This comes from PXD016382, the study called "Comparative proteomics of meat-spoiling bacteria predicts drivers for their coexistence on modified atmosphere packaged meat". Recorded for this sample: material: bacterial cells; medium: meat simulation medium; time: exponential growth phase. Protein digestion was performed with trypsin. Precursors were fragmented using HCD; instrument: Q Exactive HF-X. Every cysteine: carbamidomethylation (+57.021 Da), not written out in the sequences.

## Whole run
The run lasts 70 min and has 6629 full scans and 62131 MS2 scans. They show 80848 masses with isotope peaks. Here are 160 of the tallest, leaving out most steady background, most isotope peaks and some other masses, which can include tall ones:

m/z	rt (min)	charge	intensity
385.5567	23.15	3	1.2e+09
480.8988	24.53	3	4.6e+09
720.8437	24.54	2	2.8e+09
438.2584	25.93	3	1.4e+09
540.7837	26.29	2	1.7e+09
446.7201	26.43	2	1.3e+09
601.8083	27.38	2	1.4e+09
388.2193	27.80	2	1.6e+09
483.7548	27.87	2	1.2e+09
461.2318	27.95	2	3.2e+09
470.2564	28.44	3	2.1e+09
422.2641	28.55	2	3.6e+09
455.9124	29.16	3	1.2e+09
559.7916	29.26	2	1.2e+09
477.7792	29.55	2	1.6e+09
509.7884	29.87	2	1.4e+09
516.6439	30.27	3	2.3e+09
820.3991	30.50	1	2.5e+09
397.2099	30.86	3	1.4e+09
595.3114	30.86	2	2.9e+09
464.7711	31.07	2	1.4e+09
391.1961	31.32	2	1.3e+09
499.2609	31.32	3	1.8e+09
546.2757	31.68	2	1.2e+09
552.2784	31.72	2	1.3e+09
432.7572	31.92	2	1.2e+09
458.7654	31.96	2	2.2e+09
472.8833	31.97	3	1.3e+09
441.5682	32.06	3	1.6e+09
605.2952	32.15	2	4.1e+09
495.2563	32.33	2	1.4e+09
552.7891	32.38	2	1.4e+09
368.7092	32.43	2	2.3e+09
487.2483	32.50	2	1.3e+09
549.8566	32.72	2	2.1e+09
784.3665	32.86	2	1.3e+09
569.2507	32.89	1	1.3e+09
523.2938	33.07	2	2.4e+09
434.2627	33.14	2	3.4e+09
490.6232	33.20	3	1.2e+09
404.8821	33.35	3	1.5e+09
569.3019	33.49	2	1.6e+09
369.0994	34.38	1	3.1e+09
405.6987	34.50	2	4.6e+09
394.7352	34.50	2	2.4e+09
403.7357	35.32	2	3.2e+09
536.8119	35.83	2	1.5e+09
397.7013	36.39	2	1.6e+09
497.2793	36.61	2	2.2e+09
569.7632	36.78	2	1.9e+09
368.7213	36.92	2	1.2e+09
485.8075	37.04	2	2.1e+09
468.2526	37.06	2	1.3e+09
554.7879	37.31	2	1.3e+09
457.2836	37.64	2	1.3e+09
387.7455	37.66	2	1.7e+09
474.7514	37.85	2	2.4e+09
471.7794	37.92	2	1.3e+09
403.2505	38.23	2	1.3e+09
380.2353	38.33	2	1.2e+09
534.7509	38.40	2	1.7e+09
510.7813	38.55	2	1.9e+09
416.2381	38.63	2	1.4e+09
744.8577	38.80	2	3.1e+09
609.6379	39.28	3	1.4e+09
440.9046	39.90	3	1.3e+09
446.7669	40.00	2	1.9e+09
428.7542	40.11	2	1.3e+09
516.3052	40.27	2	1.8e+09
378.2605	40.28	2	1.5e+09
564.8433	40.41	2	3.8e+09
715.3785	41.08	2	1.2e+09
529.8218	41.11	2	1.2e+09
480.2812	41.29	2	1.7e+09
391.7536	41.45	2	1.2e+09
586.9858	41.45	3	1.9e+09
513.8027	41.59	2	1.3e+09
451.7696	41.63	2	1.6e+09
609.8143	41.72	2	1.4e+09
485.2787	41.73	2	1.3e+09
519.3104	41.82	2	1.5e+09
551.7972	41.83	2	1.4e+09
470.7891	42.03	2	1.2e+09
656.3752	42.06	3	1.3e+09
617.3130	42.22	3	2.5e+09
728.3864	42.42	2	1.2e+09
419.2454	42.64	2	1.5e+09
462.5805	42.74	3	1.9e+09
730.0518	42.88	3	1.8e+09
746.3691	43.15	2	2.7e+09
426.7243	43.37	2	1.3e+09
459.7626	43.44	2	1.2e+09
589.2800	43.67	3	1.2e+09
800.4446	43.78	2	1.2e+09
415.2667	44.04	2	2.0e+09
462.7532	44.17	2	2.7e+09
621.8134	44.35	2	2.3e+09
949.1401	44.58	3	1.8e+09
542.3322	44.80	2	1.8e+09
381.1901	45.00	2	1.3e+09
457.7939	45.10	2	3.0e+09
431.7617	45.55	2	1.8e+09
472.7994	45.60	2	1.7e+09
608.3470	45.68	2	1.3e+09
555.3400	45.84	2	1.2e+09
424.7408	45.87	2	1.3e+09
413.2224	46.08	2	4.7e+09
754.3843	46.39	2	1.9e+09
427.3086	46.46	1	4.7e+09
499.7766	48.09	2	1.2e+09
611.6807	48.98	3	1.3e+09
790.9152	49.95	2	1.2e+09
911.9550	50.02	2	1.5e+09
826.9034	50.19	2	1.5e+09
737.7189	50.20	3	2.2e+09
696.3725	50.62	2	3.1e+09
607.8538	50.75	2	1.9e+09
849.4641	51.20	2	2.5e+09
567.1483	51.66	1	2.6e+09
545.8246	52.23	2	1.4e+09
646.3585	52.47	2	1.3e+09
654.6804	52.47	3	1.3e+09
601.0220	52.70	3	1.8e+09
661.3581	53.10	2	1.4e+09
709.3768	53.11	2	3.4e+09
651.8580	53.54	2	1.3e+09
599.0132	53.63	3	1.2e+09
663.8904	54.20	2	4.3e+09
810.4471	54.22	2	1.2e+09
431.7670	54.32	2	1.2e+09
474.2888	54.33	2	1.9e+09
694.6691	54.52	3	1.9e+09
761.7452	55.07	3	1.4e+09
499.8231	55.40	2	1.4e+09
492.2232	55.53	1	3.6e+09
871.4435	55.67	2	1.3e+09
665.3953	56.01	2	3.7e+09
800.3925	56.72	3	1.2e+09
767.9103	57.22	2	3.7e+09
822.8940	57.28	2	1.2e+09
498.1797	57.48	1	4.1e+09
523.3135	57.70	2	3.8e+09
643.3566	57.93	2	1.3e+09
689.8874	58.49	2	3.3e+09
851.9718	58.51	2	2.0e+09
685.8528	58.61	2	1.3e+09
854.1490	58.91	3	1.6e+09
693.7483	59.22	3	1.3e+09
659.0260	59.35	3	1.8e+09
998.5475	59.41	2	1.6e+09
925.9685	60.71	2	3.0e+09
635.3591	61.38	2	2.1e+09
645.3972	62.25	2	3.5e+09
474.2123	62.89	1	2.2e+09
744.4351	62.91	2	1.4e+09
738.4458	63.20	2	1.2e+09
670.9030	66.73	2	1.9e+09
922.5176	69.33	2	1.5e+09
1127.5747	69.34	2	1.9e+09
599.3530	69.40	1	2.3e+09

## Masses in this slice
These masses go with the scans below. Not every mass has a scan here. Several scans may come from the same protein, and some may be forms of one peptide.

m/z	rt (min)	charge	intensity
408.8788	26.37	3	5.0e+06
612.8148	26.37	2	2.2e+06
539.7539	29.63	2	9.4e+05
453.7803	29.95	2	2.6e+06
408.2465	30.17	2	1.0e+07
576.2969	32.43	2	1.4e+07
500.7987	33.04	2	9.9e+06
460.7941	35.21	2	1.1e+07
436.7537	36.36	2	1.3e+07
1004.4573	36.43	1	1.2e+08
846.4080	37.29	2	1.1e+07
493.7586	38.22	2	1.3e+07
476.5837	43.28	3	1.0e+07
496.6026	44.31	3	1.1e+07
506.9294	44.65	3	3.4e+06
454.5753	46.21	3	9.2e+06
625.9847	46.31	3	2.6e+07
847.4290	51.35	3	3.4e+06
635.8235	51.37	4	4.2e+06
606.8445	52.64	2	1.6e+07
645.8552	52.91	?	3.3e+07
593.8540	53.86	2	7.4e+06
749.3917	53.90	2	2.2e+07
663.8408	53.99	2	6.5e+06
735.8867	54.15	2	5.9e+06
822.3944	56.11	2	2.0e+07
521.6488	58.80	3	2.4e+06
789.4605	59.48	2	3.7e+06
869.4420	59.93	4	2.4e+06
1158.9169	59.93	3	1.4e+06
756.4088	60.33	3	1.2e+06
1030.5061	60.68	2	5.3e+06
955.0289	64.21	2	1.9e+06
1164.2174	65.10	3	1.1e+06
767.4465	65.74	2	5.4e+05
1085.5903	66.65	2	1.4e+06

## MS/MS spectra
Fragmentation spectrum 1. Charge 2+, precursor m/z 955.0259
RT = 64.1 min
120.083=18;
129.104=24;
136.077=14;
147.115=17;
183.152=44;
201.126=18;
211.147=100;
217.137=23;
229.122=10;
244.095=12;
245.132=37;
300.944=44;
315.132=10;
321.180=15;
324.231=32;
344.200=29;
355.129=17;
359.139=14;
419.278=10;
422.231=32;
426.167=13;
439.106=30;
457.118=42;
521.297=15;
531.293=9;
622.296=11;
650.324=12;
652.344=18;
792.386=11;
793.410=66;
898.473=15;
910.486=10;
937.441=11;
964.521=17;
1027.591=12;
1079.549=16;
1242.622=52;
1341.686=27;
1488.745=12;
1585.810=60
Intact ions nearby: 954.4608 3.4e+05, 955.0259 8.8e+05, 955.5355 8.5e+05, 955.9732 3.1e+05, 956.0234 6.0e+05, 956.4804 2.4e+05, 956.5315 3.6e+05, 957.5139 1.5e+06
Matched peaks:
| m/z | ion |
|---|---|
| 147.12 | y1 +K |
| 321.18 | y3 +SS |
| 422.23 | y4 +T |
| 521.30 | y5 +V |
| 652.34 | y6 +M |
| 964.52 | y9 +AQI |
| 1079.55 | y10 +D |
| 1242.62 | y11 +Y |
| 1341.69 | y12 +V |
| 1488.75 | y13 +F |
| 1585.81 | y14 +P |
| 793.41 | y14++ |
| 898.47 | y16++ +PL |
| 211.15 | b2 +IP |
| 324.23 | b3 +L |
| 129.10 | y1-H2O |
| 183.15 | a2 |
| 201.13 | int. VT |
| 217.14 | int. PF-CO |
| 245.13 | int. PF |
| 315.13 | int. DAQ |
| 344.20 | int. PFV |
| 622.30 | int. PFVYD |
| 120.08 | imm. F |
| 136.08 | imm. Y |
Sequence: IPLPFVYDAQIMVTSSK (very strong)

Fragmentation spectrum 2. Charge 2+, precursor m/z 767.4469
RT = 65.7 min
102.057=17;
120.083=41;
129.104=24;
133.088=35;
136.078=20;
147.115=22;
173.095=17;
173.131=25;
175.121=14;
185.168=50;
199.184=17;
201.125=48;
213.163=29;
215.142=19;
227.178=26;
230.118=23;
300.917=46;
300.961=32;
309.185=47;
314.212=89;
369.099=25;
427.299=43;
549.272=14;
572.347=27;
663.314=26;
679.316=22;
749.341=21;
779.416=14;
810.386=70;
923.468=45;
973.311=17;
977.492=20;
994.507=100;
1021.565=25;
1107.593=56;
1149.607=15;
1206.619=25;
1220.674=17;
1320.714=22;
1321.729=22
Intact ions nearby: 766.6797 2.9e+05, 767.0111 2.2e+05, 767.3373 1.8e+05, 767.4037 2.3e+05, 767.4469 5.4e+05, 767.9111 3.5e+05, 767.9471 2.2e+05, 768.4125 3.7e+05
Matched peaks:
| m/z | ion |
|---|---|
| 175.12 | y1 +R |
| 549.27 | y5 |
| 663.31 | y6 +N |
| 810.39 | y7 +F |
| 923.47 | y8 +L |
| 994.51 | y9 +A |
| 1107.59 | y10 +I |
| 1220.67 | y11 +L |
| 201.13 | b2 +SI |
| 314.21 | b3 +L |
| 427.30 | b4 +L |
| 977.49 | y9-NH3 |
| 173.13 | a2 |
| 199.18 | int. IL-CO |
| 227.18 | int. IL |
| 102.06 | imm. E |
| 120.08 | imm. F |
Sequence: SILLIALFNGETSR (very strong)

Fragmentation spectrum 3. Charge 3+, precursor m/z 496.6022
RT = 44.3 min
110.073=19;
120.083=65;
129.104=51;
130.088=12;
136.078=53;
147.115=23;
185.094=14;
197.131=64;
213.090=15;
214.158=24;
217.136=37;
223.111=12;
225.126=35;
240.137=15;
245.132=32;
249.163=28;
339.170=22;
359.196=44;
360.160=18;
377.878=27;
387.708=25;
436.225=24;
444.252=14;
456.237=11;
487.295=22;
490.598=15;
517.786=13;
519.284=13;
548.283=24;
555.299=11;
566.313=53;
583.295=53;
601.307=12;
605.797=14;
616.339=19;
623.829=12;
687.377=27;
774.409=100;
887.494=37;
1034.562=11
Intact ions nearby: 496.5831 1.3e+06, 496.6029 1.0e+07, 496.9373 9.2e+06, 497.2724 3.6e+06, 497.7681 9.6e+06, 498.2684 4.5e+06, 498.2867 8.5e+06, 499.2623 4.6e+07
Matched peaks:
| m/z | ion |
|---|---|
| 147.12 | y1 +K |
| 359.20 | y3 +PD |
| 487.30 | y4 +K |
| 616.34 | y5 +E |
| 687.38 | y6 +A |
| 774.41 | y7 +S |
| 387.71 | y7++ |
| 887.49 | y8 +L |
| 444.25 | y8++ |
| 1034.56 | y9 +F |
| 517.79 | y9++ |
| 566.31 | y10++ +P |
| 377.88 | y10+++ |
| 623.83 | y11++ +D |
| 601.31 | b5 |
| 129.10 | y1-H2O |
| 130.09 | y1-NH3 |
| 225.13 | b2-NH3 |
| 339.17 | b3-H2O |
| 436.23 | b4-H2O |
| 583.30 | b5-H2O |
| 214.16 | a2 |
| 490.60 | precursor-H2O+++ |
| 185.09 | int. DP-CO |
| 213.09 | int. DP |
| 217.14 | int. PF-CO |
| 245.13 | int. PF |
| 360.16 | int. DPF |
| 120.08 | imm. F |
Sequence: QLDPFLSAEKPDK (very strong)

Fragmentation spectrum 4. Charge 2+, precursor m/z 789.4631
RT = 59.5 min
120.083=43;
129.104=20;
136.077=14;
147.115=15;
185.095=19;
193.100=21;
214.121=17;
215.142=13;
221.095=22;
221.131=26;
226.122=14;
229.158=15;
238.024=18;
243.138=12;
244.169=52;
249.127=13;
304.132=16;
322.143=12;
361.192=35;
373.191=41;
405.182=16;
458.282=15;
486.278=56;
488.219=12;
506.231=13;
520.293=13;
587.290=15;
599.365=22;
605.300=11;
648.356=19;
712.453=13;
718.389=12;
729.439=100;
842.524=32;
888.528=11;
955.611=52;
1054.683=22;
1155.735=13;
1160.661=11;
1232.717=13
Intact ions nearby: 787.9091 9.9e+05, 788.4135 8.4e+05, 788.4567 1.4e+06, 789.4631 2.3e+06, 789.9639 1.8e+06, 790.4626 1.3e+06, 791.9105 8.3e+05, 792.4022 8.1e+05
Matched peaks:
| m/z | ion |
|---|---|
| 147.12 | y1 +K |
| 244.17 | y2 +P |
| 729.44 | y6 |
| 842.52 | y7 +I |
| 955.61 | y8 +L |
| 1054.68 | y9 +V |
| 1155.74 | y10 +T |
| 221.10 | b2 +GY |
| 322.14 | b3 +T |
| 129.10 | y1-H2O |
| 304.13 | b3-H2O |
| 405.18 | b4-H2O |
| 506.23 | b5-H2O |
| 605.30 | b6-H2O |
| 718.39 | b7-H2O |
| 193.10 | a2 |
| 226.12 | int. PQ |
| 373.19 | int. PQF |
| 486.28 | int. IPQF |
| 120.08 | imm. F |
| 136.08 | imm. Y |
Sequence: GYTTTVLIPQFIPK (very strong)

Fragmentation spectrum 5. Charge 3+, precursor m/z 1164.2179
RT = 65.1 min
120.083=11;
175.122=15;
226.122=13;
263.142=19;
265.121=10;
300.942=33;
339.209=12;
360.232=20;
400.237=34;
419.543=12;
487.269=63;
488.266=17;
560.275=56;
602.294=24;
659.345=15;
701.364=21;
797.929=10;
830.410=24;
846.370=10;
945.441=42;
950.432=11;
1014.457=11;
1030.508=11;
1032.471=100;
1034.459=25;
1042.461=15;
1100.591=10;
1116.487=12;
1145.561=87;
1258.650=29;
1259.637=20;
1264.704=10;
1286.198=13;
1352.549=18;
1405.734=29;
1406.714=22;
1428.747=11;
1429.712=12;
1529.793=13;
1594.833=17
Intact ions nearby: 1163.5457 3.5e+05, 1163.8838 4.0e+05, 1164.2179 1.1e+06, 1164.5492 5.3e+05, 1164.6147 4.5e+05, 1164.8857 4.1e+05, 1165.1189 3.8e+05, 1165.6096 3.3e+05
Matched peaks:
| m/z | ion |
|---|---|
| 175.12 | y1 +R |
| 400.24 | y3 +PQ |
| 487.27 | y4 +S |
| 602.29 | y5 +D |
| 701.36 | y6 +V |
| 830.41 | y7 +E |
| 945.44 | y8 +D |
| 1032.47 | y9 +S |
| 1145.56 | y10 +L |
| 1258.65 | y11 +I |
| 1405.73 | y12 +F |
| 1352.55 | b13 |
| 1042.46 | b19++ |
| 1014.46 | y9-H2O |
| 226.12 | int. PQ |
| 265.12 | int. TY |
| 339.21 | int. PLQ |
| 120.08 | imm. F |
Sequence: GGAPSMMFDSHFSPLQTYEFILSDEVDSPQR with an M+2 precursor (strong)

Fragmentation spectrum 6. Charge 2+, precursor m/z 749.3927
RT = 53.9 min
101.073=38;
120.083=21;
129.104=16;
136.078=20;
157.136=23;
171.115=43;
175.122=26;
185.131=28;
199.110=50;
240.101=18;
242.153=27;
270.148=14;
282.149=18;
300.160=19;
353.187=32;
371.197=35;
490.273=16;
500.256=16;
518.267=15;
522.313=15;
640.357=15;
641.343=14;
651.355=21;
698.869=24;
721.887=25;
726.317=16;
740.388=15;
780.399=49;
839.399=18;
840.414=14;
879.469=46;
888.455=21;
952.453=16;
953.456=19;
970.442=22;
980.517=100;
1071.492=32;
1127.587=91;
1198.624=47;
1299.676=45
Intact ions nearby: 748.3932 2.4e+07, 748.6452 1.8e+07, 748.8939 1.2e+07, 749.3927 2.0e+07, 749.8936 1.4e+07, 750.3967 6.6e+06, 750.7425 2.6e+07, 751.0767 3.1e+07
Matched peaks:
| m/z | ion |
|---|---|
| 175.12 | y1 +R |
| 522.31 | y4 +ALY |
| 651.36 | y5 +E |
| 780.40 | y6 +E |
| 879.47 | y7 +V |
| 980.52 | y8 +T |
| 1127.59 | y9 +F |
| 1198.62 | y10 +A |
| 1299.68 | y11 +T |
| 698.87 | y12++ +P |
| 199.11 | b2 +TP |
| 300.16 | b3 +T |
| 371.20 | b4 +A |
| 518.27 | b5 +F |
| 282.15 | b3-H2O |
| 353.19 | b4-H2O |
| 500.26 | b5-H2O |
| 171.12 | a2 |
| 490.27 | a5 |
| 740.39 | precursor-H2O++ |
| 157.14 | int. AL-CO |
| 185.13 | int. AL |
| 270.15 | int. PTA |
| 120.08 | imm. F |
| 136.08 | imm. Y |
Sequence: TPTAFTVEEALYR (very strong)

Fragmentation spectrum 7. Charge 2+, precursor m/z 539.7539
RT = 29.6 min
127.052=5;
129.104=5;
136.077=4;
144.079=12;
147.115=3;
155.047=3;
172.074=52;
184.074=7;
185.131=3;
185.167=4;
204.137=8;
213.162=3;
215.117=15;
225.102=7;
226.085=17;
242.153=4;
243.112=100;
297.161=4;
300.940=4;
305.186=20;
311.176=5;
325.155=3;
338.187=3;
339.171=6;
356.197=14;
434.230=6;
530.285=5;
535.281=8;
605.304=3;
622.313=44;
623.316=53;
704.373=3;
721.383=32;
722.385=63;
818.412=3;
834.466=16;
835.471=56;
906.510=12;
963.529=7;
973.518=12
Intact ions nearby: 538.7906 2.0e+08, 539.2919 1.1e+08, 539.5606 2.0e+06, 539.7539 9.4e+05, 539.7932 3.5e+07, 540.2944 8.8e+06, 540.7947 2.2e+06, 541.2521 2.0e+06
Matched peaks: none
Sequence: MEANNMNVR (weak)

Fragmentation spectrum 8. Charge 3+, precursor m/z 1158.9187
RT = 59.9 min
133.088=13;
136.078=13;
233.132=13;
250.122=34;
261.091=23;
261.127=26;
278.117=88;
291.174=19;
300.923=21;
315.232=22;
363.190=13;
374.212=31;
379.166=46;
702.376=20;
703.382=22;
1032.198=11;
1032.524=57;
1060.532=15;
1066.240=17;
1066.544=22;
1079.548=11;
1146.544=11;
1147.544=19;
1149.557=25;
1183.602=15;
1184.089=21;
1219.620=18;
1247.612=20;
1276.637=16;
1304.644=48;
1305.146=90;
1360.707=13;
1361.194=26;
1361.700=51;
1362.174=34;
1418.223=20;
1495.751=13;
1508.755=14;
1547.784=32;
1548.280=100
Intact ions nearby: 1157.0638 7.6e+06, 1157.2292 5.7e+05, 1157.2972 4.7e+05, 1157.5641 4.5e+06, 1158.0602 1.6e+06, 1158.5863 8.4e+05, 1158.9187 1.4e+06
Matched peaks:
| m/z | ion |
|---|---|
| 1508.76 | y14 |
| 1184.09 | y22++ |
| 1219.62 | y23++ +A |
| 1276.64 | y24++ +N |
| 1305.15 | y25++ +G |
| 1361.70 | y26++ +I |
| 1418.22 | y27++ +L |
| 1548.28 | y29++ +PY |
| 1032.52 | y29+++ |
| 278.12 | b2 +NY |
| 379.17 | b3 +T |
| 261.09 | b2-NH3 |
| 1147.54 | b11-NH3 |
| 1066.54 | b20-H2O++ |
| 250.12 | a2 |
| 233.13 | int. PY-CO |
| 261.13 | int. PY |
| 374.21 | int. PYL |
| 136.08 | imm. Y |
Sequence: NYTPYLIGNAGSQ(deam)SLTHFLAMEGMGESLTNKK with an M+1 precursor (very weak); or NYTPYLIGNAGSQSLTHFLAMEGMGESLTNKK with an M+2 precursor (very weak); or NYTPYLIGN(deam)AGSQSLTHFLAMEGMGESLTNKK with an M+1 precursor (very weak)
The 1 Da shift has two readings: isotope or deamidation.

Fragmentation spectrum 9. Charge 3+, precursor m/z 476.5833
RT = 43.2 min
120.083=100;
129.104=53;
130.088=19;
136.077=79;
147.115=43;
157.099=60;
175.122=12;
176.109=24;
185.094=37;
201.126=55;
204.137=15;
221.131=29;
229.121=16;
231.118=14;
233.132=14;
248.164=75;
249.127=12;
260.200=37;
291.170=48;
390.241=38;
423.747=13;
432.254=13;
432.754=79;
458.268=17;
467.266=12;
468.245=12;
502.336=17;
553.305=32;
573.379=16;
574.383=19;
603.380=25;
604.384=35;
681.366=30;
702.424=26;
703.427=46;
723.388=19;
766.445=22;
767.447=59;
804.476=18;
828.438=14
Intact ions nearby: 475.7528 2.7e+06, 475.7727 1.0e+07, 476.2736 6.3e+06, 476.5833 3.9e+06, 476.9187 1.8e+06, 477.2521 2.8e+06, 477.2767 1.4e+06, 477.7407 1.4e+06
Matched peaks:
| m/z | ion |
|---|---|
| 147.12 | y1 +K |
| 204.14 | y2 +G |
| 291.17 | y3 +S |
| 390.24 | y4 +V |
| 553.31 | y5 +Y |
| 681.37 | y7 +GA |
| 828.44 | y8 +F |
| 129.10 | y1-H2O |
| 130.09 | y1-NH3 |
| 120.08 | imm. F |
| 136.08 | imm. Y |
Sequence: NEDKLFGAYVSGK (very strong)

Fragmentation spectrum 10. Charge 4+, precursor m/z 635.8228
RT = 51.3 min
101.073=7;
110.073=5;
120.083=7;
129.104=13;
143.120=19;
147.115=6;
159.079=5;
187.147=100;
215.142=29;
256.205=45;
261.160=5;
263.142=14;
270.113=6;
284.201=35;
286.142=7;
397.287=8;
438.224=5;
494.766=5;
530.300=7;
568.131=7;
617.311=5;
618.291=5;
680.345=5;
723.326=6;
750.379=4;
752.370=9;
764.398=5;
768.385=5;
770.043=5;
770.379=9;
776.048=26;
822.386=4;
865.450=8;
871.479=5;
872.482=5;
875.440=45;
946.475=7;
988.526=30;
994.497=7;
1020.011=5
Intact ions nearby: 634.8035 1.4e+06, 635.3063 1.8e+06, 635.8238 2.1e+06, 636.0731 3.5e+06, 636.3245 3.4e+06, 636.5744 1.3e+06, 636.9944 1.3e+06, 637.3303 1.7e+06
Matched peaks:
| m/z | ion |
|---|---|
| 147.12 | y1 +K |
| 261.16 | y2 +N |
| 530.30 | y5 +PAT |
| 764.40 | y7 +FS |
| 865.45 | y8 +T |
| 994.50 | y9 +E |
| 768.39 | y13++ |
| 946.48 | y16++ +EQV |
| 1020.01 | y17++ +F |
| 680.35 | y17+++ |
| 752.37 | y19+++ +SE |
| 776.05 | y20+++ +A |
| 215.14 | b2 +TL |
| 129.10 | y1-H2O |
| 187.15 | a2 |
| 159.08 | int. AS |
| 101.07 | imm. Q |
| 110.07 | imm. H |
| 120.08 | imm. F |
Sequence: TLASEFEQVKEFHETFSPATNK (very strong)

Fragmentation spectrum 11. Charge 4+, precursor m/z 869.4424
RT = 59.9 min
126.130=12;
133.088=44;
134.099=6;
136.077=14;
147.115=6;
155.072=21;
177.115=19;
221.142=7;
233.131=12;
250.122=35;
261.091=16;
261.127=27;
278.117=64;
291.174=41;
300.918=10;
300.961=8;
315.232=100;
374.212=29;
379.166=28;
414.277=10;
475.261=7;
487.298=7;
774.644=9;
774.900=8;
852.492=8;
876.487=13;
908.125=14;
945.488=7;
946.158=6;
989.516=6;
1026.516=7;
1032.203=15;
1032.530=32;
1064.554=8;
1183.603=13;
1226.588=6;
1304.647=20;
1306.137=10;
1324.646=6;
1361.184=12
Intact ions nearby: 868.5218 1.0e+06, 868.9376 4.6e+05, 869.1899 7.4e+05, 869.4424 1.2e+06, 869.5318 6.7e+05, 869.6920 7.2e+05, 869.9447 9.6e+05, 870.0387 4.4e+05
Matched peaks:
| m/z | ion |
|---|---|
| 147.12 | y1 +K |
| 876.49 | y8 |
| 1064.55 | y10 +GM |
| 1324.65 | y12 +ME |
| 1183.60 | y22++ |
| 1304.65 | y25++ +GNA |
| 1361.18 | y26++ +I |
| 945.49 | y27+++ +L |
| 1032.20 | y29+++ +PY |
| 278.12 | b2 +NY |
| 379.17 | b3 +T |
| 989.52 | y9-H2O |
| 261.09 | b2-NH3 |
| 250.12 | a2 |
| 374.21 | int. PYL |
| 475.26 | int. TPYL |
| 487.30 | int. PYLI |
| 136.08 | imm. Y |
| 1032.53 | y29+++ iso1 |
Sequence: NYTPYLIGNAGSQSLTHFLAMEGMGESLTNKK with an M+2 precursor (strong)

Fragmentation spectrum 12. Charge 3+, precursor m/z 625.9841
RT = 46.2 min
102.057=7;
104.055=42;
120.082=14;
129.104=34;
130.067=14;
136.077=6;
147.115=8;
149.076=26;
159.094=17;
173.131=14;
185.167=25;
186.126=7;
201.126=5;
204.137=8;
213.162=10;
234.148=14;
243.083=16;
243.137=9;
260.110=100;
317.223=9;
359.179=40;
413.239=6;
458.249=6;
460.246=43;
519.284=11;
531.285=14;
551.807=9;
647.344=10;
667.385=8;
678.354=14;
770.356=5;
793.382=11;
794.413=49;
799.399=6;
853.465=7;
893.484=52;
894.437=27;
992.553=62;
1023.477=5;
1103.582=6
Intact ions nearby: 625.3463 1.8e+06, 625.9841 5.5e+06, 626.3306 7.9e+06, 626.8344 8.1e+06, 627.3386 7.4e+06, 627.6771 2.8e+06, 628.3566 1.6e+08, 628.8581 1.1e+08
Matched peaks:
| m/z | ion |
|---|---|
| 147.12 | y1 +K |
| 234.15 | y2 +S |
| 460.25 | y4 +PE |
| 531.29 | y5 +A |
| 678.35 | y6 +F |
| 793.38 | y7 +D |
| 894.44 | y8 +T |
| 1023.48 | y9 +E |
| 213.16 | b2 +VL |
| 667.39 | b6 |
| 853.47 | b7 +W |
| 129.10 | y1-H2O |
| 185.17 | a2 |
| 102.06 | imm. E |
| 120.08 | imm. F |
| 159.09 | imm. W |
Sequence: VLKPDNWETDFAPESK (very strong)

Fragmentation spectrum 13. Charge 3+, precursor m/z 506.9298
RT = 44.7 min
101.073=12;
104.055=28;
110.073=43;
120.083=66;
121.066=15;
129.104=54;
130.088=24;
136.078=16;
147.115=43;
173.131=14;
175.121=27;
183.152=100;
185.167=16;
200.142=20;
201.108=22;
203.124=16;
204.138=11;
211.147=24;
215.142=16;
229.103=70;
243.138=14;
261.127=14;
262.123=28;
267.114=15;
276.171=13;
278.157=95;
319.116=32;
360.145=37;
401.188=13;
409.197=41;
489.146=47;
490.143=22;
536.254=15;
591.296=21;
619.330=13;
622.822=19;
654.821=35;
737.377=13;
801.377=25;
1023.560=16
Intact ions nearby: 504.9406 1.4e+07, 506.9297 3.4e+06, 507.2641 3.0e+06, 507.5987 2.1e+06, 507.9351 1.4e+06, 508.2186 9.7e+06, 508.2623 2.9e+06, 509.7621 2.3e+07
Matched peaks:
| m/z | ion |
|---|---|
| 147.12 | y1 +K |
| 204.14 | y2 +G |
| 536.25 | y5 +ANM(ox) |
| 801.38 | y7 +HQ |
| 401.19 | y7++ |
| 654.82 | y11++ |
| 211.15 | b2 +PI |
| 619.33 | b5 +FNF |
| 129.10 | y1-H2O |
| 130.09 | y1-NH3 |
| 737.38 | y7-CH4SO |
| 622.82 | y11-CH4SO++ |
| 183.15 | a2 |
| 101.07 | imm. Q |
| 104.06 | imm. M |
| 110.07 | imm. H |
| 120.08 | imm. F |
Sequence: PIFNFVHQANM(ox)GK (very strong)

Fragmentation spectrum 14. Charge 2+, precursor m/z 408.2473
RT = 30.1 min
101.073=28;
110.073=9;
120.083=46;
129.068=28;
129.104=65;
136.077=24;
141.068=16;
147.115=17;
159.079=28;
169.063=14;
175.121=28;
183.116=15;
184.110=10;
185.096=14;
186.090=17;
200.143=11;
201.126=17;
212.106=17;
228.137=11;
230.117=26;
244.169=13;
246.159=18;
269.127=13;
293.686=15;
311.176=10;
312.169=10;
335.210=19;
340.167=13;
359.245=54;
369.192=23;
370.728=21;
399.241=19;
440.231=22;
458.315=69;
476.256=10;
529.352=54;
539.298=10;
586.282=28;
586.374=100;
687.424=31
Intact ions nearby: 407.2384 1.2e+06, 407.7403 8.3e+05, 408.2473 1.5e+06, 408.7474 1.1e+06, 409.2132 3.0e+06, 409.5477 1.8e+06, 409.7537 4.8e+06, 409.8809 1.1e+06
Matched peaks:
| m/z | ion |
|---|---|
| 175.12 | y1 +R |
| 246.16 | y2 +A |
| 359.25 | y3 +L |
| 458.32 | y4 +V |
| 529.35 | y5 +A |
| 586.37 | y6 +G |
| 687.42 | y7 +T |
| 129.07 | b2 +GA |
| 230.12 | b3 +T |
| 335.21 | y7-H2O++ |
| 370.73 | y8-H2O++ |
| 212.11 | b3-H2O |
| 269.13 | b4-H2O |
| 340.17 | b5-H2O |
| 101.07 | a2 |
| 399.24 | precursor-H2O++ |
| 141.07 | int. TG-H2O |
| 159.08 | int. TG |
| 228.14 | int. GAV |
Sequence: GATGAVLAR (very strong)

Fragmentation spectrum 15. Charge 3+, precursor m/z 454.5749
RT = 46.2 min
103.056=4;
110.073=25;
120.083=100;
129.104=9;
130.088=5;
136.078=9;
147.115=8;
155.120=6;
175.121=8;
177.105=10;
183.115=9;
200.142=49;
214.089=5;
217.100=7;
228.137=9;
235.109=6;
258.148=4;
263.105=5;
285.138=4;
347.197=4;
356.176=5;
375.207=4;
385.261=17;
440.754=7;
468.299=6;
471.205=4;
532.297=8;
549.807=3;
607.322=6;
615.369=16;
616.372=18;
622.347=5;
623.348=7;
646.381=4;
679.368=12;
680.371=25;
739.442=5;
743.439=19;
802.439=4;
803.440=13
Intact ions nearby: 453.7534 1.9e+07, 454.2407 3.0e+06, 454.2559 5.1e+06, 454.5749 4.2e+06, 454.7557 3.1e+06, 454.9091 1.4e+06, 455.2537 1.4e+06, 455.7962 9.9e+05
Matched peaks:
| m/z | ion |
|---|---|
| 147.12 | y1 +K |
| 347.20 | y3 +AE |
| 646.38 | y6 +SVL |
| 743.44 | y7 +P |
| 440.75 | y8++ +H |
| 549.81 | y10++ +AF |
| 607.32 | y11++ +D |
| 263.11 | b2 +FD |
| 129.10 | y1-H2O |
| 130.09 | y1-NH3 |
| 258.15 | y2-H2O |
| 235.11 | a2 |
| 285.14 | int. FH |
| 356.18 | int. AFH |
| 471.21 | int. DAFH |
| 110.07 | imm. H |
| 120.08 | imm. F |
Sequence: FDAFHPSVLAEK with an M+1 precursor (very strong)

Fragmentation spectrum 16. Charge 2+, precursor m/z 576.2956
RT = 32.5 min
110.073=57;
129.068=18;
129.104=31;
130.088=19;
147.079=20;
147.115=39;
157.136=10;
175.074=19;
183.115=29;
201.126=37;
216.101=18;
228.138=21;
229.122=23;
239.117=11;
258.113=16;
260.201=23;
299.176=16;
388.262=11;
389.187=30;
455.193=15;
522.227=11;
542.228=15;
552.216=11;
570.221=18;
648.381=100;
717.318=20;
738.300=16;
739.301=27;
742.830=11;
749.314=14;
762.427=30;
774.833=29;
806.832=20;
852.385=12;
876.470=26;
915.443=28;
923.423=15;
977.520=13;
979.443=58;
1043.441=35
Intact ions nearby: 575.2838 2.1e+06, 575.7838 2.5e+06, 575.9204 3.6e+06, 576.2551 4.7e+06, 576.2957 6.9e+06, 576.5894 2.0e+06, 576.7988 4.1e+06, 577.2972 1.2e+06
Matched peaks:
| m/z | ion |
|---|---|
| 147.12 | y1 +K |
| 260.20 | y2 +I |
| 388.26 | y3 +Q |
| 648.38 | y5 +PY |
| 762.43 | y6 +N |
| 876.47 | y7 +N |
| 977.52 | y8 +T |
| 175.07 | b2 +SS |
| 129.10 | y1-H2O |
| 130.09 | y1-NH3 |
| 258.11 | b3-H2O |
| 147.08 | a2 |
| 389.19 | int. PYQ |
Sequence: SSTNNPYQIK (very strong)

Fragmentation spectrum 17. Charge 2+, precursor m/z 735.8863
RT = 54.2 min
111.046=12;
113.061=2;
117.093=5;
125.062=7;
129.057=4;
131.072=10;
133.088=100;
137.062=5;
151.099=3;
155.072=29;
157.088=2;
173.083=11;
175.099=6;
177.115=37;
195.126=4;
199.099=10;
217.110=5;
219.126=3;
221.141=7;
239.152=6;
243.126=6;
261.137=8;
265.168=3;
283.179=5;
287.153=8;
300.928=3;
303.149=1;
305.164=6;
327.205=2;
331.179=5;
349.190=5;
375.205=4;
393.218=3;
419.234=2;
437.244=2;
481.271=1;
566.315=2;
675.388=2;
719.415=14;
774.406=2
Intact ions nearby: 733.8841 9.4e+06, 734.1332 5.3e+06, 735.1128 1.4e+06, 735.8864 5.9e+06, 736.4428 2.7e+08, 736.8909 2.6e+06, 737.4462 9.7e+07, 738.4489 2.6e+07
Matched peaks:
| m/z | ion |
|---|---|
| 774.41 | y7 |
| 566.32 | y10++ +PFL |
Sequence: (pyro)-QLDPFLSAEKPDK (weak)

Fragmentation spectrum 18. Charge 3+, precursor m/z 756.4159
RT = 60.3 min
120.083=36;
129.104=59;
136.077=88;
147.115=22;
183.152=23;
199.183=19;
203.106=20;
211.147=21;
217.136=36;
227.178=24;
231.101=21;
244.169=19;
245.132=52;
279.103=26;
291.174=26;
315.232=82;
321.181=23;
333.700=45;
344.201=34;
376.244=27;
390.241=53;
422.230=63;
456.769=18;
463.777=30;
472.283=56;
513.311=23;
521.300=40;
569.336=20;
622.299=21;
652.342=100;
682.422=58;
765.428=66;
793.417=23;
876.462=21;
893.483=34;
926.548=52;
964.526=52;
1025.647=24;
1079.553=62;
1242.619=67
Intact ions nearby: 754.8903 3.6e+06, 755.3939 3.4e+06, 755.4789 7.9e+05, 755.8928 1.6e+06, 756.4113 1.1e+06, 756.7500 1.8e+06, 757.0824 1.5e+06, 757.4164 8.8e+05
Against scan 1, this peptide measures about 358.19 Da heavier. The peaks in common include that scan's y3, y4, y5, y6, y9, y10, y11 and y14++. Shifted by that mass: scan 1's b2 to 569.34 (b5 here), b3 to 682.42 (b6 here).
Matched peaks:
| m/z | ion |
|---|---|
| 147.12 | y1 +K |
| 321.18 | y3 +SS |
| 422.23 | y4 +T |
| 521.30 | y5 +V |
| 652.34 | y6 +M |
| 765.43 | y7 +I |
| 893.48 | y8 +Q |
| 964.53 | y9 +A |
| 1079.55 | y10 +D |
| 1242.62 | y11 +Y |
| 793.42 | y14++ +PFV |
| 231.10 | b2 +TE |
| 472.28 | b4 +KI |
| 569.34 | b5 +P |
| 682.42 | b6 +L |
| 390.24 | b7++ +P |
| 926.55 | b8 +F |
| 463.78 | b8++ |
| 513.31 | b9++ +V |
| 129.10 | y1-H2O |
| 876.46 | y8-NH3 |
| 203.11 | a2 |
| 183.15 | int. IP-CO |
| 211.15 | int. IP |
| 217.14 | int. PF-CO |
| 245.13 | int. PF |
| 279.10 | int. YD |
| 344.20 | int. PFV |
| 622.30 | int. PFVYD |
| 120.08 | imm. F |
| 136.08 | imm. Y |
Sequence: TEKIPLPFVYDAQIMVTSSK (very strong)

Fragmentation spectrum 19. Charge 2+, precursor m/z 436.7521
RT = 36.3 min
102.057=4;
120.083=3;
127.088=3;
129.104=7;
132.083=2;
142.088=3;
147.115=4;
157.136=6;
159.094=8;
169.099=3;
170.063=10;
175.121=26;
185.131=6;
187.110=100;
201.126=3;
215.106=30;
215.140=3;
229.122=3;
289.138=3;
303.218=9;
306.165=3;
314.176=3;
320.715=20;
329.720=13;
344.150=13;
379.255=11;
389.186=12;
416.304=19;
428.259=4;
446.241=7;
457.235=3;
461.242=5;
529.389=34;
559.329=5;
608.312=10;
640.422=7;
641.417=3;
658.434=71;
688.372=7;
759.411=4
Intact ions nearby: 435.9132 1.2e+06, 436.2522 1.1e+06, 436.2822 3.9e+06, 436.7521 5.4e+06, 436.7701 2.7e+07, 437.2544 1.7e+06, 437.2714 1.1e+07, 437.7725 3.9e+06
Matched peaks:
| m/z | ion |
|---|---|
| 175.12 | y1 +R |
| 446.24 | y4 +GVD |
| 559.33 | y5 +I |
| 688.37 | y6 +E |
| 759.41 | y7 +A |
| 185.13 | b2 +LA |
| 314.18 | b3 +E |
| 157.14 | a2 |
| 102.06 | imm. E |
Sequence: LAEIGVDR (very strong)
Further peaks fit a co-eluting peptide: DVELLKR (2+), giving b2 215.11, y2 303.22, b3 344.15, y3 416.30, b4 457.24, y4 529.39, y5 658.43

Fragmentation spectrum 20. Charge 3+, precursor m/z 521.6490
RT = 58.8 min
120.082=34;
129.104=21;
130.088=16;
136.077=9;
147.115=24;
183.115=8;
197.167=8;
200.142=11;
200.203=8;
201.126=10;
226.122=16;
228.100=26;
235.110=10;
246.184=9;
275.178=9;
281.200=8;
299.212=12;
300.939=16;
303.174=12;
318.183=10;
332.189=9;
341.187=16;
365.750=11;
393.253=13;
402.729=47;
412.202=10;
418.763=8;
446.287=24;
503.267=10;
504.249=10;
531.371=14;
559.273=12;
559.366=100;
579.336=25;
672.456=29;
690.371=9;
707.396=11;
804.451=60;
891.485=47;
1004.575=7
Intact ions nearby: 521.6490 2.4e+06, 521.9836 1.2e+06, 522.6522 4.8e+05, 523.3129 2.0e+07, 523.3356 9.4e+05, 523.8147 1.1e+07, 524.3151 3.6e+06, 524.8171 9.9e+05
Matched peaks:
| m/z | ion |
|---|---|
| 147.12 | y1 +K |
| 246.18 | y2 +V |
| 393.25 | y3 +F |
| 579.34 | y4 +W |
| 707.40 | y5 +Q |
| 804.45 | y6 +P |
| 402.73 | y6++ |
| 891.49 | y7 +S |
| 1004.58 | y8 +I |
| 200.14 | b2 +KA |
| 299.21 | b3 +V |
| 446.29 | b4 +F |
| 559.37 | b5 +I |
| 672.46 | b6 +I |
| 129.10 | y1-H2O |
| 130.09 | y1-NH3 |
| 690.37 | y5-NH3 |
| 183.12 | b2-NH3 |
| 281.20 | b3-H2O |
| 531.37 | a5 |
| 201.13 | int. IS |
| 226.12 | int. PQ |
| 318.18 | int. AVF |
| 412.20 | int. PQW |
| 559.27 | int. PQWF |
| 120.08 | imm. F |
Sequence: KAVFIISPQWFVK (very strong)

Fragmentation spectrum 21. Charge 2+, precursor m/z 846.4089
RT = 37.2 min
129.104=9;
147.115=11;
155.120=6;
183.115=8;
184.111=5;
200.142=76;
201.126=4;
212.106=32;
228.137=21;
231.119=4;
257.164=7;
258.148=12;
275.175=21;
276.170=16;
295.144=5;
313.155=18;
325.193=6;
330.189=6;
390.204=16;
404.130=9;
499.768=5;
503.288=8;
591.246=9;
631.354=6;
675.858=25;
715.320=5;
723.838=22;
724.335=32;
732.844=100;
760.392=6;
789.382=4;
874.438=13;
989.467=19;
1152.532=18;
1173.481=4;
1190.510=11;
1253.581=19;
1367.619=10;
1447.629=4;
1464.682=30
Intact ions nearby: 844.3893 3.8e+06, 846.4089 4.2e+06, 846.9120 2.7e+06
Matched peaks:
| m/z | ion |
|---|---|
| 147.12 | y1 +K |
| 275.18 | y2 +Q |
| 390.20 | y3 +D |
| 503.29 | y4 +L |
| 631.35 | y5 +Q |
| 760.39 | y6 +E |
| 874.44 | y7 +N |
| 989.47 | y8 +D |
| 1152.53 | y9 +Y |
| 1253.58 | y10 +T |
| 1367.62 | y11 +N |
| 1464.68 | y12 +P |
| 732.84 | y12++ |
| 789.38 | y13++ +L |
| 228.14 | b2 +NL |
| 325.19 | b3 +P |
| 129.10 | y1-H2O |
| 257.16 | y2-H2O |
| 258.15 | y2-NH3 |
| 723.84 | y12-H2O++ |
| 724.34 | y12-NH3++ |
| 200.14 | a2 |
| 184.11 | int. PN-CO |
| 212.11 | int. PN |
| 295.14 | int. PNT-H2O |
| 313.16 | int. PNT |
| 591.25 | int. PNTYD |
Sequence: NLPNTYDNEQLDQK (very strong)

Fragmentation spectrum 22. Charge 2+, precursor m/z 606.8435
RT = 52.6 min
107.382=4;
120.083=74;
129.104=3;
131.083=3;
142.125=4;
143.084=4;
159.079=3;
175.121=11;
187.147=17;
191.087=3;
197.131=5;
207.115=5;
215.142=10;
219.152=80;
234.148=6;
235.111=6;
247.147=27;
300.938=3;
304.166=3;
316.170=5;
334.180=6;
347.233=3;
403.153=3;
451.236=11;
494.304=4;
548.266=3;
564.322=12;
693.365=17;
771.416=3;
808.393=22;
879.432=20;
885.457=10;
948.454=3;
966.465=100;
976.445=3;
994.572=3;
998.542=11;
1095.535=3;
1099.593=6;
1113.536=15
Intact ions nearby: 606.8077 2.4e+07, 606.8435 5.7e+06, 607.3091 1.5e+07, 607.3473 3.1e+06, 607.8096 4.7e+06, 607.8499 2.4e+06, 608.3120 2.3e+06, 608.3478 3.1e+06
Matched peaks:
| m/z | ion |
|---|---|
| 234.15 | y2 +SK |
| 347.23 | y3 +L |
| 494.30 | y4 +F |
| 771.42 | y6 +NY |
| 885.46 | y7 +N |
| 998.54 | y8 +L |
| 1099.59 | y9 +T |
| 215.14 | b2 +IT |
| 129.10 | y1-H2O |
| 197.13 | b2-H2O |
| 187.15 | a2 |
| 120.08 | imm. F |
Sequence: ITLNNYFLSK (very strong)
Further peaks fit a co-eluting peptide: VFSADEIFER (2+), giving y1 175.12, b2 247.15, y2 304.17, b3 334.18, y3 451.24, y4 564.32, y5 693.37, y6 808.39, y7 879.43, y8 966.47, y9 1113.54

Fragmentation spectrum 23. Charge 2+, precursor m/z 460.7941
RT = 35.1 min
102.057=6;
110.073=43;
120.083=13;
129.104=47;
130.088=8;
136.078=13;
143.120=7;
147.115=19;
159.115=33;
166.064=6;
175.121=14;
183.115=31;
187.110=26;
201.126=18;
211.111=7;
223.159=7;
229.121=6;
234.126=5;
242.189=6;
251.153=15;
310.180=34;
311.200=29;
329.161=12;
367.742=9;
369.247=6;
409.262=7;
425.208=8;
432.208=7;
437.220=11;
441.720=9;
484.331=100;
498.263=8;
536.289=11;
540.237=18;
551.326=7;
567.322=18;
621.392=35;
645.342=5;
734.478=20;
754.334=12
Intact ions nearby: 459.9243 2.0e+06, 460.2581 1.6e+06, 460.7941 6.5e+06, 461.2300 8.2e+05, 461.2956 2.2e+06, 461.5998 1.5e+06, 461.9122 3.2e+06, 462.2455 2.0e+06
Matched peaks:
| m/z | ion |
|---|---|
| 175.12 | y1 +R |
| 484.33 | y4 +PVL |
| 621.39 | y5 +H |
| 311.20 | y5++ |
| 734.48 | y6 +I |
| 367.74 | y6++ |
| 187.11 | b2 +SV |
| 159.12 | a2 |
| 223.16 | int. IH-CO |
| 251.15 | int. IH |
| 110.07 | imm. H |
Sequence: SVIHPVLR (strong)

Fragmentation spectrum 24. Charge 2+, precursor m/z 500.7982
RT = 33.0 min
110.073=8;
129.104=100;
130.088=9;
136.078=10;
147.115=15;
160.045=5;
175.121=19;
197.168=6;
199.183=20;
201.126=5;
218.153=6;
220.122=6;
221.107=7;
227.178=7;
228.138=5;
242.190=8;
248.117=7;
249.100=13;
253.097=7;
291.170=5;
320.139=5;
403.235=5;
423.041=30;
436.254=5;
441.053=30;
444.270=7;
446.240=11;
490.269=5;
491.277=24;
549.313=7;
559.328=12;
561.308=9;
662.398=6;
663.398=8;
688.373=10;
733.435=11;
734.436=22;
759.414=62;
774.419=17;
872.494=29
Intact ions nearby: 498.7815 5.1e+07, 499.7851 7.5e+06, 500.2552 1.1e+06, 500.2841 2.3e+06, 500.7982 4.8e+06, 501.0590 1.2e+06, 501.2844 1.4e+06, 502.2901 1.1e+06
Relative to scan 19, the neutral mass is about 128.09 Da heavier. The peaks in common include that scan's y1, y4, y5, y6 and y7.
Matched peaks:
| m/z | ion |
|---|---|
| 175.12 | y1 +R |
| 446.24 | y4 +GVD |
| 559.33 | y5 +I |
| 688.37 | y6 +E |
| 759.41 | y7 +A |
| 872.49 | y8 +L |
| 242.19 | b2 +KL |
Sequence: KLAEIGVDR (very strong)

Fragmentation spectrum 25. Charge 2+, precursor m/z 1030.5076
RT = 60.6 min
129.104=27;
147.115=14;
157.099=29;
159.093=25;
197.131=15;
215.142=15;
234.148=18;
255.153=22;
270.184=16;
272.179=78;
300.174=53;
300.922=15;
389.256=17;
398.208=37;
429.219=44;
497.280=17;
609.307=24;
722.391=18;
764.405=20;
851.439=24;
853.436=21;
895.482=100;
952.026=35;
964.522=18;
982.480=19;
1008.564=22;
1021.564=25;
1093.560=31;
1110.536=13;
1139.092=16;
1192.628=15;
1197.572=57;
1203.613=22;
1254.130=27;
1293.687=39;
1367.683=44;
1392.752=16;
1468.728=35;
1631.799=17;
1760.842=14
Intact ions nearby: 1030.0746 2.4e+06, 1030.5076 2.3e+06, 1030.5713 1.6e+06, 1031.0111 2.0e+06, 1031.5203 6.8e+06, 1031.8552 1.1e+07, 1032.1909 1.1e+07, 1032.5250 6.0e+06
Matched peaks:
| m/z | ion |
|---|---|
| 147.12 | y1 +K |
| 234.15 | y2 +S |
| 609.31 | y5 +NNF |
| 722.39 | y6 +L |
| 853.44 | y7 +M |
| 982.48 | y8 +E |
| 1110.54 | y9 +Q |
| 1197.57 | y10 +S |
| 1367.68 | y12 +GL |
| 1468.73 | y13 +T |
| 1631.80 | y14 +Y |
| 1760.84 | y15 +E |
| 300.17 | b2 +WL |
| 429.22 | b3 +E |
| 129.10 | y1-H2O |
| 272.18 | a2 |
| 159.09 | imm. W |
Sequence: WLEYTGLSQEMLNNFSK (very strong)

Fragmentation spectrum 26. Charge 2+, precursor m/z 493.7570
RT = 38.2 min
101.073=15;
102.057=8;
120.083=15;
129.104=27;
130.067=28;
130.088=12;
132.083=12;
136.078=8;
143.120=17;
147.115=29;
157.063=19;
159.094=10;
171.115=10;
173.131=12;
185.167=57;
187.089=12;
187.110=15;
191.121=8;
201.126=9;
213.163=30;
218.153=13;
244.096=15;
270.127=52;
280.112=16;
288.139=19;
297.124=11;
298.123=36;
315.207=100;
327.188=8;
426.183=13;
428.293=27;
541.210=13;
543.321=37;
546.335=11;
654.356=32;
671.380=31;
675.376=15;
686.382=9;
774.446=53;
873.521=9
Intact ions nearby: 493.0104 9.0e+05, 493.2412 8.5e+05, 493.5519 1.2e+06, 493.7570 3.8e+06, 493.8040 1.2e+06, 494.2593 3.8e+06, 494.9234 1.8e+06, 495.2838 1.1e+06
Matched peaks:
| m/z | ion |
|---|---|
| 147.12 | y1 +K |
| 218.15 | y2 +A |
| 315.21 | y3 +P |
| 428.29 | y4 +L |
| 543.32 | y5 +D |
| 671.38 | y6 +Q |
| 129.10 | y1-H2O |
| 130.09 | y1-NH3 |
| 201.13 | y2-NH3 |
| 654.36 | y6-NH3 |
| 327.19 | y6-H2O++ |
| 298.12 | b2-H2O |
| 426.18 | b3-H2O |
| 541.21 | b4-H2O |
| 102.06 | a1 |
| 288.14 | a2 |
| 244.10 | int. QD |
| 101.07 | imm. Q |
| 159.09 | imm. W |
Sequence: EWQDLPAK (very strong)
Further peaks fit a co-eluting peptide: IVVESALQK (2+), giving b2 213.16, y5 546.34, y6 675.38, y7 774.45, y8 873.52

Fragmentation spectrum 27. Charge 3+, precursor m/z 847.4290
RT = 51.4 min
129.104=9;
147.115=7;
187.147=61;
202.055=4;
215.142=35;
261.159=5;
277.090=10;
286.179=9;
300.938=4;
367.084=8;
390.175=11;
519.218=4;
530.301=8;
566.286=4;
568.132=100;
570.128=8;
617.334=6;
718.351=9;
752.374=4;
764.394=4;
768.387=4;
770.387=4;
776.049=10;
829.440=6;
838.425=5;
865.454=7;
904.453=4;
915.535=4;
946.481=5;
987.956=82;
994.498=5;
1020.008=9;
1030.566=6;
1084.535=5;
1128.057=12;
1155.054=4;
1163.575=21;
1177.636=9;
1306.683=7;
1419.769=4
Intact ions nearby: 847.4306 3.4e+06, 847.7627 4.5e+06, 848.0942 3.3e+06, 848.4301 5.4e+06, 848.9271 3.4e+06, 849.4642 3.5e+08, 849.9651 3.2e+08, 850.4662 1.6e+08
The same neutral mass as scan 10, in a different charge state and at about the same time. Shared peaks include scan 10's y7, y8, y9, y13++, y16++, y17++, y19+++ and y20+++.
Matched peaks:
| m/z | ion |
|---|---|
| 147.12 | y1 +K |
| 261.16 | y2 +N |
| 530.30 | y5 +PAT |
| 617.33 | y6 +S |
| 764.39 | y7 +F |
| 865.45 | y8 +T |
| 994.50 | y9 +E |
| 566.29 | y10++ +H |
| 768.39 | y13++ +KEF |
| 946.48 | y16++ +EQV |
| 1020.01 | y17++ +F |
| 1084.54 | y18++ +E |
| 1128.06 | y19++ +S |
| 752.37 | y19+++ |
| 1163.58 | y20++ +A |
| 776.05 | y20+++ |
| 215.14 | b2 +TL |
| 286.18 | b3 +A |
| 838.43 | b14++ |
| 129.10 | y1-H2O |
| 1155.05 | y20-NH3++ |
| 187.15 | a2 |
Sequence: TLASEFEQVKEFHETFSPATNK (very strong)

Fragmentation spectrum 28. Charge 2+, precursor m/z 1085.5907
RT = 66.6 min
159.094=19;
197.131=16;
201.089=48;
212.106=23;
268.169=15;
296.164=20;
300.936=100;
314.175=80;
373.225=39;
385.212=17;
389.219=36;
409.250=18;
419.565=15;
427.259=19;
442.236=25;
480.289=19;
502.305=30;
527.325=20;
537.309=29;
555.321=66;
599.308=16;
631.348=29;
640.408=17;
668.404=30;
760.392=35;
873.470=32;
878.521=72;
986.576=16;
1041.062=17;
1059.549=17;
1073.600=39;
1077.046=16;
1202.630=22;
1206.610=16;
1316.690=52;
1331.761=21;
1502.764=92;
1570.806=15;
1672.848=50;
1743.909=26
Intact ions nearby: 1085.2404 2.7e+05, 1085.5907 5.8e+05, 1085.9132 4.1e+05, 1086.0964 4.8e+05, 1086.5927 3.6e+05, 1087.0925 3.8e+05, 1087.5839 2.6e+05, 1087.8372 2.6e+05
Matched peaks:
| m/z | ion |
|---|---|
| 389.22 | y3 +NQK |
| 502.31 | y4 +L |
| 631.35 | y5 +E |
| 760.39 | y6 +E |
| 873.47 | y7 +L |
| 1073.60 | y9 +SL |
| 1202.63 | y10 +E |
| 1316.69 | y11 +N |
| 1502.76 | y12 +W |
| 1743.91 | y15 +AGI |
| 201.09 | b2 +EA |
| 314.18 | b3 +L |
| 427.26 | b4 +L |
| 555.32 | b6 +AG |
| 668.40 | b7 +I |
| 296.16 | b3-H2O |
| 409.25 | b4-H2O |
| 480.29 | b5-H2O |
| 537.31 | b6-H2O |
| 527.33 | a6 |
| 640.41 | a7 |
| 159.09 | imm. W |
Sequence: EALLAGIWNESLLEELNQK (very strong)

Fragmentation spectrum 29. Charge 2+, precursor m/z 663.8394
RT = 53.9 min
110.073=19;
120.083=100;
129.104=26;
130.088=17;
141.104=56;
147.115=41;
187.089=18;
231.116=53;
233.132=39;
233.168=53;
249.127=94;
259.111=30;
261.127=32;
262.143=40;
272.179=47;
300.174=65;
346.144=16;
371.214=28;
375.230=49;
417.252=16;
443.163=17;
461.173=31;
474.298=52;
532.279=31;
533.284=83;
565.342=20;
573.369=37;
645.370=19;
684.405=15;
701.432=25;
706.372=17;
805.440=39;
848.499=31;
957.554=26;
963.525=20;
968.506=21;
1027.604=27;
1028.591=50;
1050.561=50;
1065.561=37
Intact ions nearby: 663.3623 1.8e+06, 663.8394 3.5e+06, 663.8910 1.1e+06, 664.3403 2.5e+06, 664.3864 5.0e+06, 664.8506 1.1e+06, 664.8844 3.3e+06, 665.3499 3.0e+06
Matched peaks:
| m/z | ion |
|---|---|
| 147.12 | y1 +K |
| 262.14 | y2 +D |
| 375.23 | y3 +L |
| 474.30 | y4 +V |
| 573.37 | y5 +V |
| 701.43 | y6 +Q |
| 848.50 | y7 +F |
| 963.53 | y8 +D |
| 1050.56 | y9 +S |
| 129.10 | y1-H2O |
| 130.09 | y1-NH3 |
| 684.41 | y6-NH3 |
| 259.11 | b2-H2O |
| 346.14 | b3-H2O |
| 461.17 | b4-H2O |
| 249.13 | a2 |
| 120.08 | imm. F |
Sequence: EFSDFQVVLDK (very strong)
Further peaks fit a co-eluting peptide: LWAAQLINAAEK (2+), giving b2 300.17, b3 371.21, y5 532.28, y6 645.37, y9 957.55, y10 1028.59

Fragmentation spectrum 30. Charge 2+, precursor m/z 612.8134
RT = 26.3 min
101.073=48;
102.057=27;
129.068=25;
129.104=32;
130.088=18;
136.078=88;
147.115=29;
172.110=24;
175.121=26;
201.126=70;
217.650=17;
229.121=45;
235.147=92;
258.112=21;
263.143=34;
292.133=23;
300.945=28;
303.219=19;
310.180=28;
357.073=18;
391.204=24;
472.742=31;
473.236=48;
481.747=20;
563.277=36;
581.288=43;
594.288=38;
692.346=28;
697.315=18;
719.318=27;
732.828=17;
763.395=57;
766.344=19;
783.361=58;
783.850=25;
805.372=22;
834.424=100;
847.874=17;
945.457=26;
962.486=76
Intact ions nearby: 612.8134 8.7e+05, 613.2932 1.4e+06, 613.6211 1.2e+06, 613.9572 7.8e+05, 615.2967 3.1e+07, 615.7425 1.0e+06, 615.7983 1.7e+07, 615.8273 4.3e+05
Matched peaks:
| m/z | ion |
|---|---|
| 175.12 | y1 +R |
| 303.22 | y2 +K |
| 692.35 | y5 +MEE |
| 763.40 | y6 +A |
| 834.42 | y7 +A |
| 962.49 | y8 +Q |
| 481.75 | y8++ |
| 563.28 | y9++ +Y |
| 263.14 | b2 +VY |
| 391.20 | b3 +Q |
| 945.46 | y8-NH3 |
| 472.74 | y8-H2O++ |
| 473.24 | y8-NH3++ |
| 235.15 | a2 |
| 292.13 | int. YQ |
| 101.07 | imm. Q |
| 102.06 | imm. E |
| 136.08 | imm. Y |
Sequence: VYQAAMEEKR (very strong)

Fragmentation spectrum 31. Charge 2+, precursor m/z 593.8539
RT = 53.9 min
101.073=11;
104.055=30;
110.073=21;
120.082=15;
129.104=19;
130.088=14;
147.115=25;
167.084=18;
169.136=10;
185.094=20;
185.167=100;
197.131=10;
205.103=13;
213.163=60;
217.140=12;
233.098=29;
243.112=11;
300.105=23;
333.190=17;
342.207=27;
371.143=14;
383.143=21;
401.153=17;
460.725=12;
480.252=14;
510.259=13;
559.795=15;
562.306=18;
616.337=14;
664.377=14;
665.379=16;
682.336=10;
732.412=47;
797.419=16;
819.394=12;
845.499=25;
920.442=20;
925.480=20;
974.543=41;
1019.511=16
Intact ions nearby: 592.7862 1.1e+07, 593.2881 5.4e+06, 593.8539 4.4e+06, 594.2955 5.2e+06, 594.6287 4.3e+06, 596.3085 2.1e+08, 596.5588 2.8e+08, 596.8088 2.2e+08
Matched peaks:
| m/z | ion |
|---|---|
| 147.12 | y1 +K |
| 562.31 | y4 +TQW |
| 732.41 | y6 +GL |
| 845.50 | y7 +I |
| 974.54 | y8 +E |
| 213.16 | b2 +LV |
| 342.21 | b3 +E |
| 129.10 | y1-H2O |
| 130.09 | y1-NH3 |
| 185.17 | a2 |
| 101.07 | imm. Q |
Sequence: LVEIGLTQWK (very strong)

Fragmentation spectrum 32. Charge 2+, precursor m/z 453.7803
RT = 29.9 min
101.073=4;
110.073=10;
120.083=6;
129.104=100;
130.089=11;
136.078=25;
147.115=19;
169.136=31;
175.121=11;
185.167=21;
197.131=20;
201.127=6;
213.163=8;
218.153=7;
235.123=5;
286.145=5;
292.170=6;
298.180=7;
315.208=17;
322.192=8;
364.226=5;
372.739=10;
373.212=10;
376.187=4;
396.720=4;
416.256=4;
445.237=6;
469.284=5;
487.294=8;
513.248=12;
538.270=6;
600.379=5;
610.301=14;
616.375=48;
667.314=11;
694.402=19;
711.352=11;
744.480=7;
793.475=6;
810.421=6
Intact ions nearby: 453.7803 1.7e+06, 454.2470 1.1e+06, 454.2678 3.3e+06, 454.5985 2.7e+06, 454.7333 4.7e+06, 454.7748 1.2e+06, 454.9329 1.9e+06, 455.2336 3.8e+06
Matched peaks:
| m/z | ion |
|---|---|
| 147.12 | y1 +K |
| 373.21 | y3 +PE |
| 694.40 | y6 +ALH |
| 213.16 | b2 +IV |
| 130.09 | y1-NH3 |
| 185.17 | a2 |
| 110.07 | imm. H |
Sequence: IVALHPEK (moderate)

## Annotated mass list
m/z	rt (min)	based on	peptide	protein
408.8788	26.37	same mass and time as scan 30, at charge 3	VYQAAMEEKR	dltD
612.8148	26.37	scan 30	VYQAAMEEKR	dltD
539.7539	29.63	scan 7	MEANNMNVR (uncertain)	dltD, if the peptide is right
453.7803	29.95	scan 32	IVALHPEK (uncertain)	Peptidase U32 family protein (A0AAW9JR09), if the peptide is right
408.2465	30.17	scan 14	GATGAVLAR	Peptidase U32 family protein (A0AAW9JR09)
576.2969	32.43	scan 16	SSTNNPYQIK	dltD
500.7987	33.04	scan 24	KLAEIGVDR	Peptidase U32 family protein (A0AAW9JR09)
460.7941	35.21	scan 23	SVIHPVLR	APC family permease (A0AAW9JLT1)
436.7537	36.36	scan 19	LAEIGVDR	Peptidase U32 family protein (A0AAW9JR09)
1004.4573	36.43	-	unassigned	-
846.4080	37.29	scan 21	NLPNTYDNEQLDQK	dltD
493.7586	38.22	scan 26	EWQDLPAK	dltD
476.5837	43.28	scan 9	NEDKLFGAYVSGK	dltD
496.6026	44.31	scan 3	QLDPFLSAEKPDK	dltD
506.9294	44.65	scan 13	PIFNFVHQANM(ox)GK	HAD family hydrolase (A0AAW9K8W1)
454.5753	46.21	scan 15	FDAFHPSVLAEK with an M+1 precursor	dltD
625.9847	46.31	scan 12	VLKPDNWETDFAPESK	HAD family hydrolase (A0AAW9K8W1)
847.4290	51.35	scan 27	TLASEFEQVKEFHETFSPATNK	HAD family hydrolase (A0AAW9K8W1)
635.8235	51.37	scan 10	TLASEFEQVKEFHETFSPATNK	HAD family hydrolase (A0AAW9K8W1)
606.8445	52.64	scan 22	ITLNNYFLSK	dltD
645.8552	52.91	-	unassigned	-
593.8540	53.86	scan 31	LVEIGLTQWK	Peptidase U32 family protein (A0AAW9JR09)
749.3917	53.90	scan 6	TPTAFTVEEALYR	HAD family hydrolase (A0AAW9K8W1)
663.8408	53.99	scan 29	EFSDFQVVLDK	dltD
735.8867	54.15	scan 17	(pyro)-QLDPFLSAEKPDK (uncertain)	dltD, if the peptide is right
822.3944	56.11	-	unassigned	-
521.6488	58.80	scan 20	KAVFIISPQWFVK	dltD
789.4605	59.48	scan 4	GYTTTVLIPQFIPK	APC family permease (A0AAW9JLT1)
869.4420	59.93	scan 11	NYTPYLIGNAGSQSLTHFLAMEGMGESLTNKK with an M+2 precursor	dltD
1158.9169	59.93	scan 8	NYTPYLIGNAGSQ(deam)SLTHFLAMEGMGESLTNKK with an M+1 precursor (only a guess)	dltD, if the peptide is right
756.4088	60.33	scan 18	TEKIPLPFVYDAQIMVTSSK	Peptidase U32 family protein (A0AAW9JR09)
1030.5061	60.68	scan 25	WLEYTGLSQEMLNNFSK	dltD
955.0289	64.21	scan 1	IPLPFVYDAQIMVTSSK	Peptidase U32 family protein (A0AAW9JR09)
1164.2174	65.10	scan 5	GGAPSMMFDSHFSPLQTYEFILSDEVDSPQR with an M+2 precursor	dltD
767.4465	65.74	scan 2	SILLIALFNGETSR	APC family permease (A0AAW9JLT1)
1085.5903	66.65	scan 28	EALLAGIWNESLLEELNQK	Peptidase U32 family protein (A0AAW9JR09)

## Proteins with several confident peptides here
- Scans 1, 14, 18, 19, 24, 28 and 31: 7 peptides of Peptidase U32 family protein (RAK27_03600, A0AAW9JR09). These scans cover residues 81-89, 103-122, 131-139, 232-241 and 264-282 of its 306 residues. Scan 32 may belong here too.
- Scans 2, 4 and 23: 3 peptides of APC family permease (RAK27_02415, A0AAW9JLT1). These scans cover residues 358-371, 539-546 and 559-572 of its 608 residues.
- Scans 3, 5, 9, 11, 15, 16, 20, 21, 22, 25, 26, 29 and 30: 13 peptides of Protein DltD (dltD, A0AAW9K235). These scans cover residues 56-65, 78-89, 93-167, 216-228, 239-252, 260-269, 298-308, 327-343, 386-398 and 401-418 of its 423 residues. Scans 7, 8 and 17 may belong here too.
- Scans 6, 10, 12, 13 and 27: 4 peptides of HAD family hydrolase (RAK27_16435, A0AAW9K8W1). These scans cover residues 2-36, 115-127 and 143-158 of its 169 residues.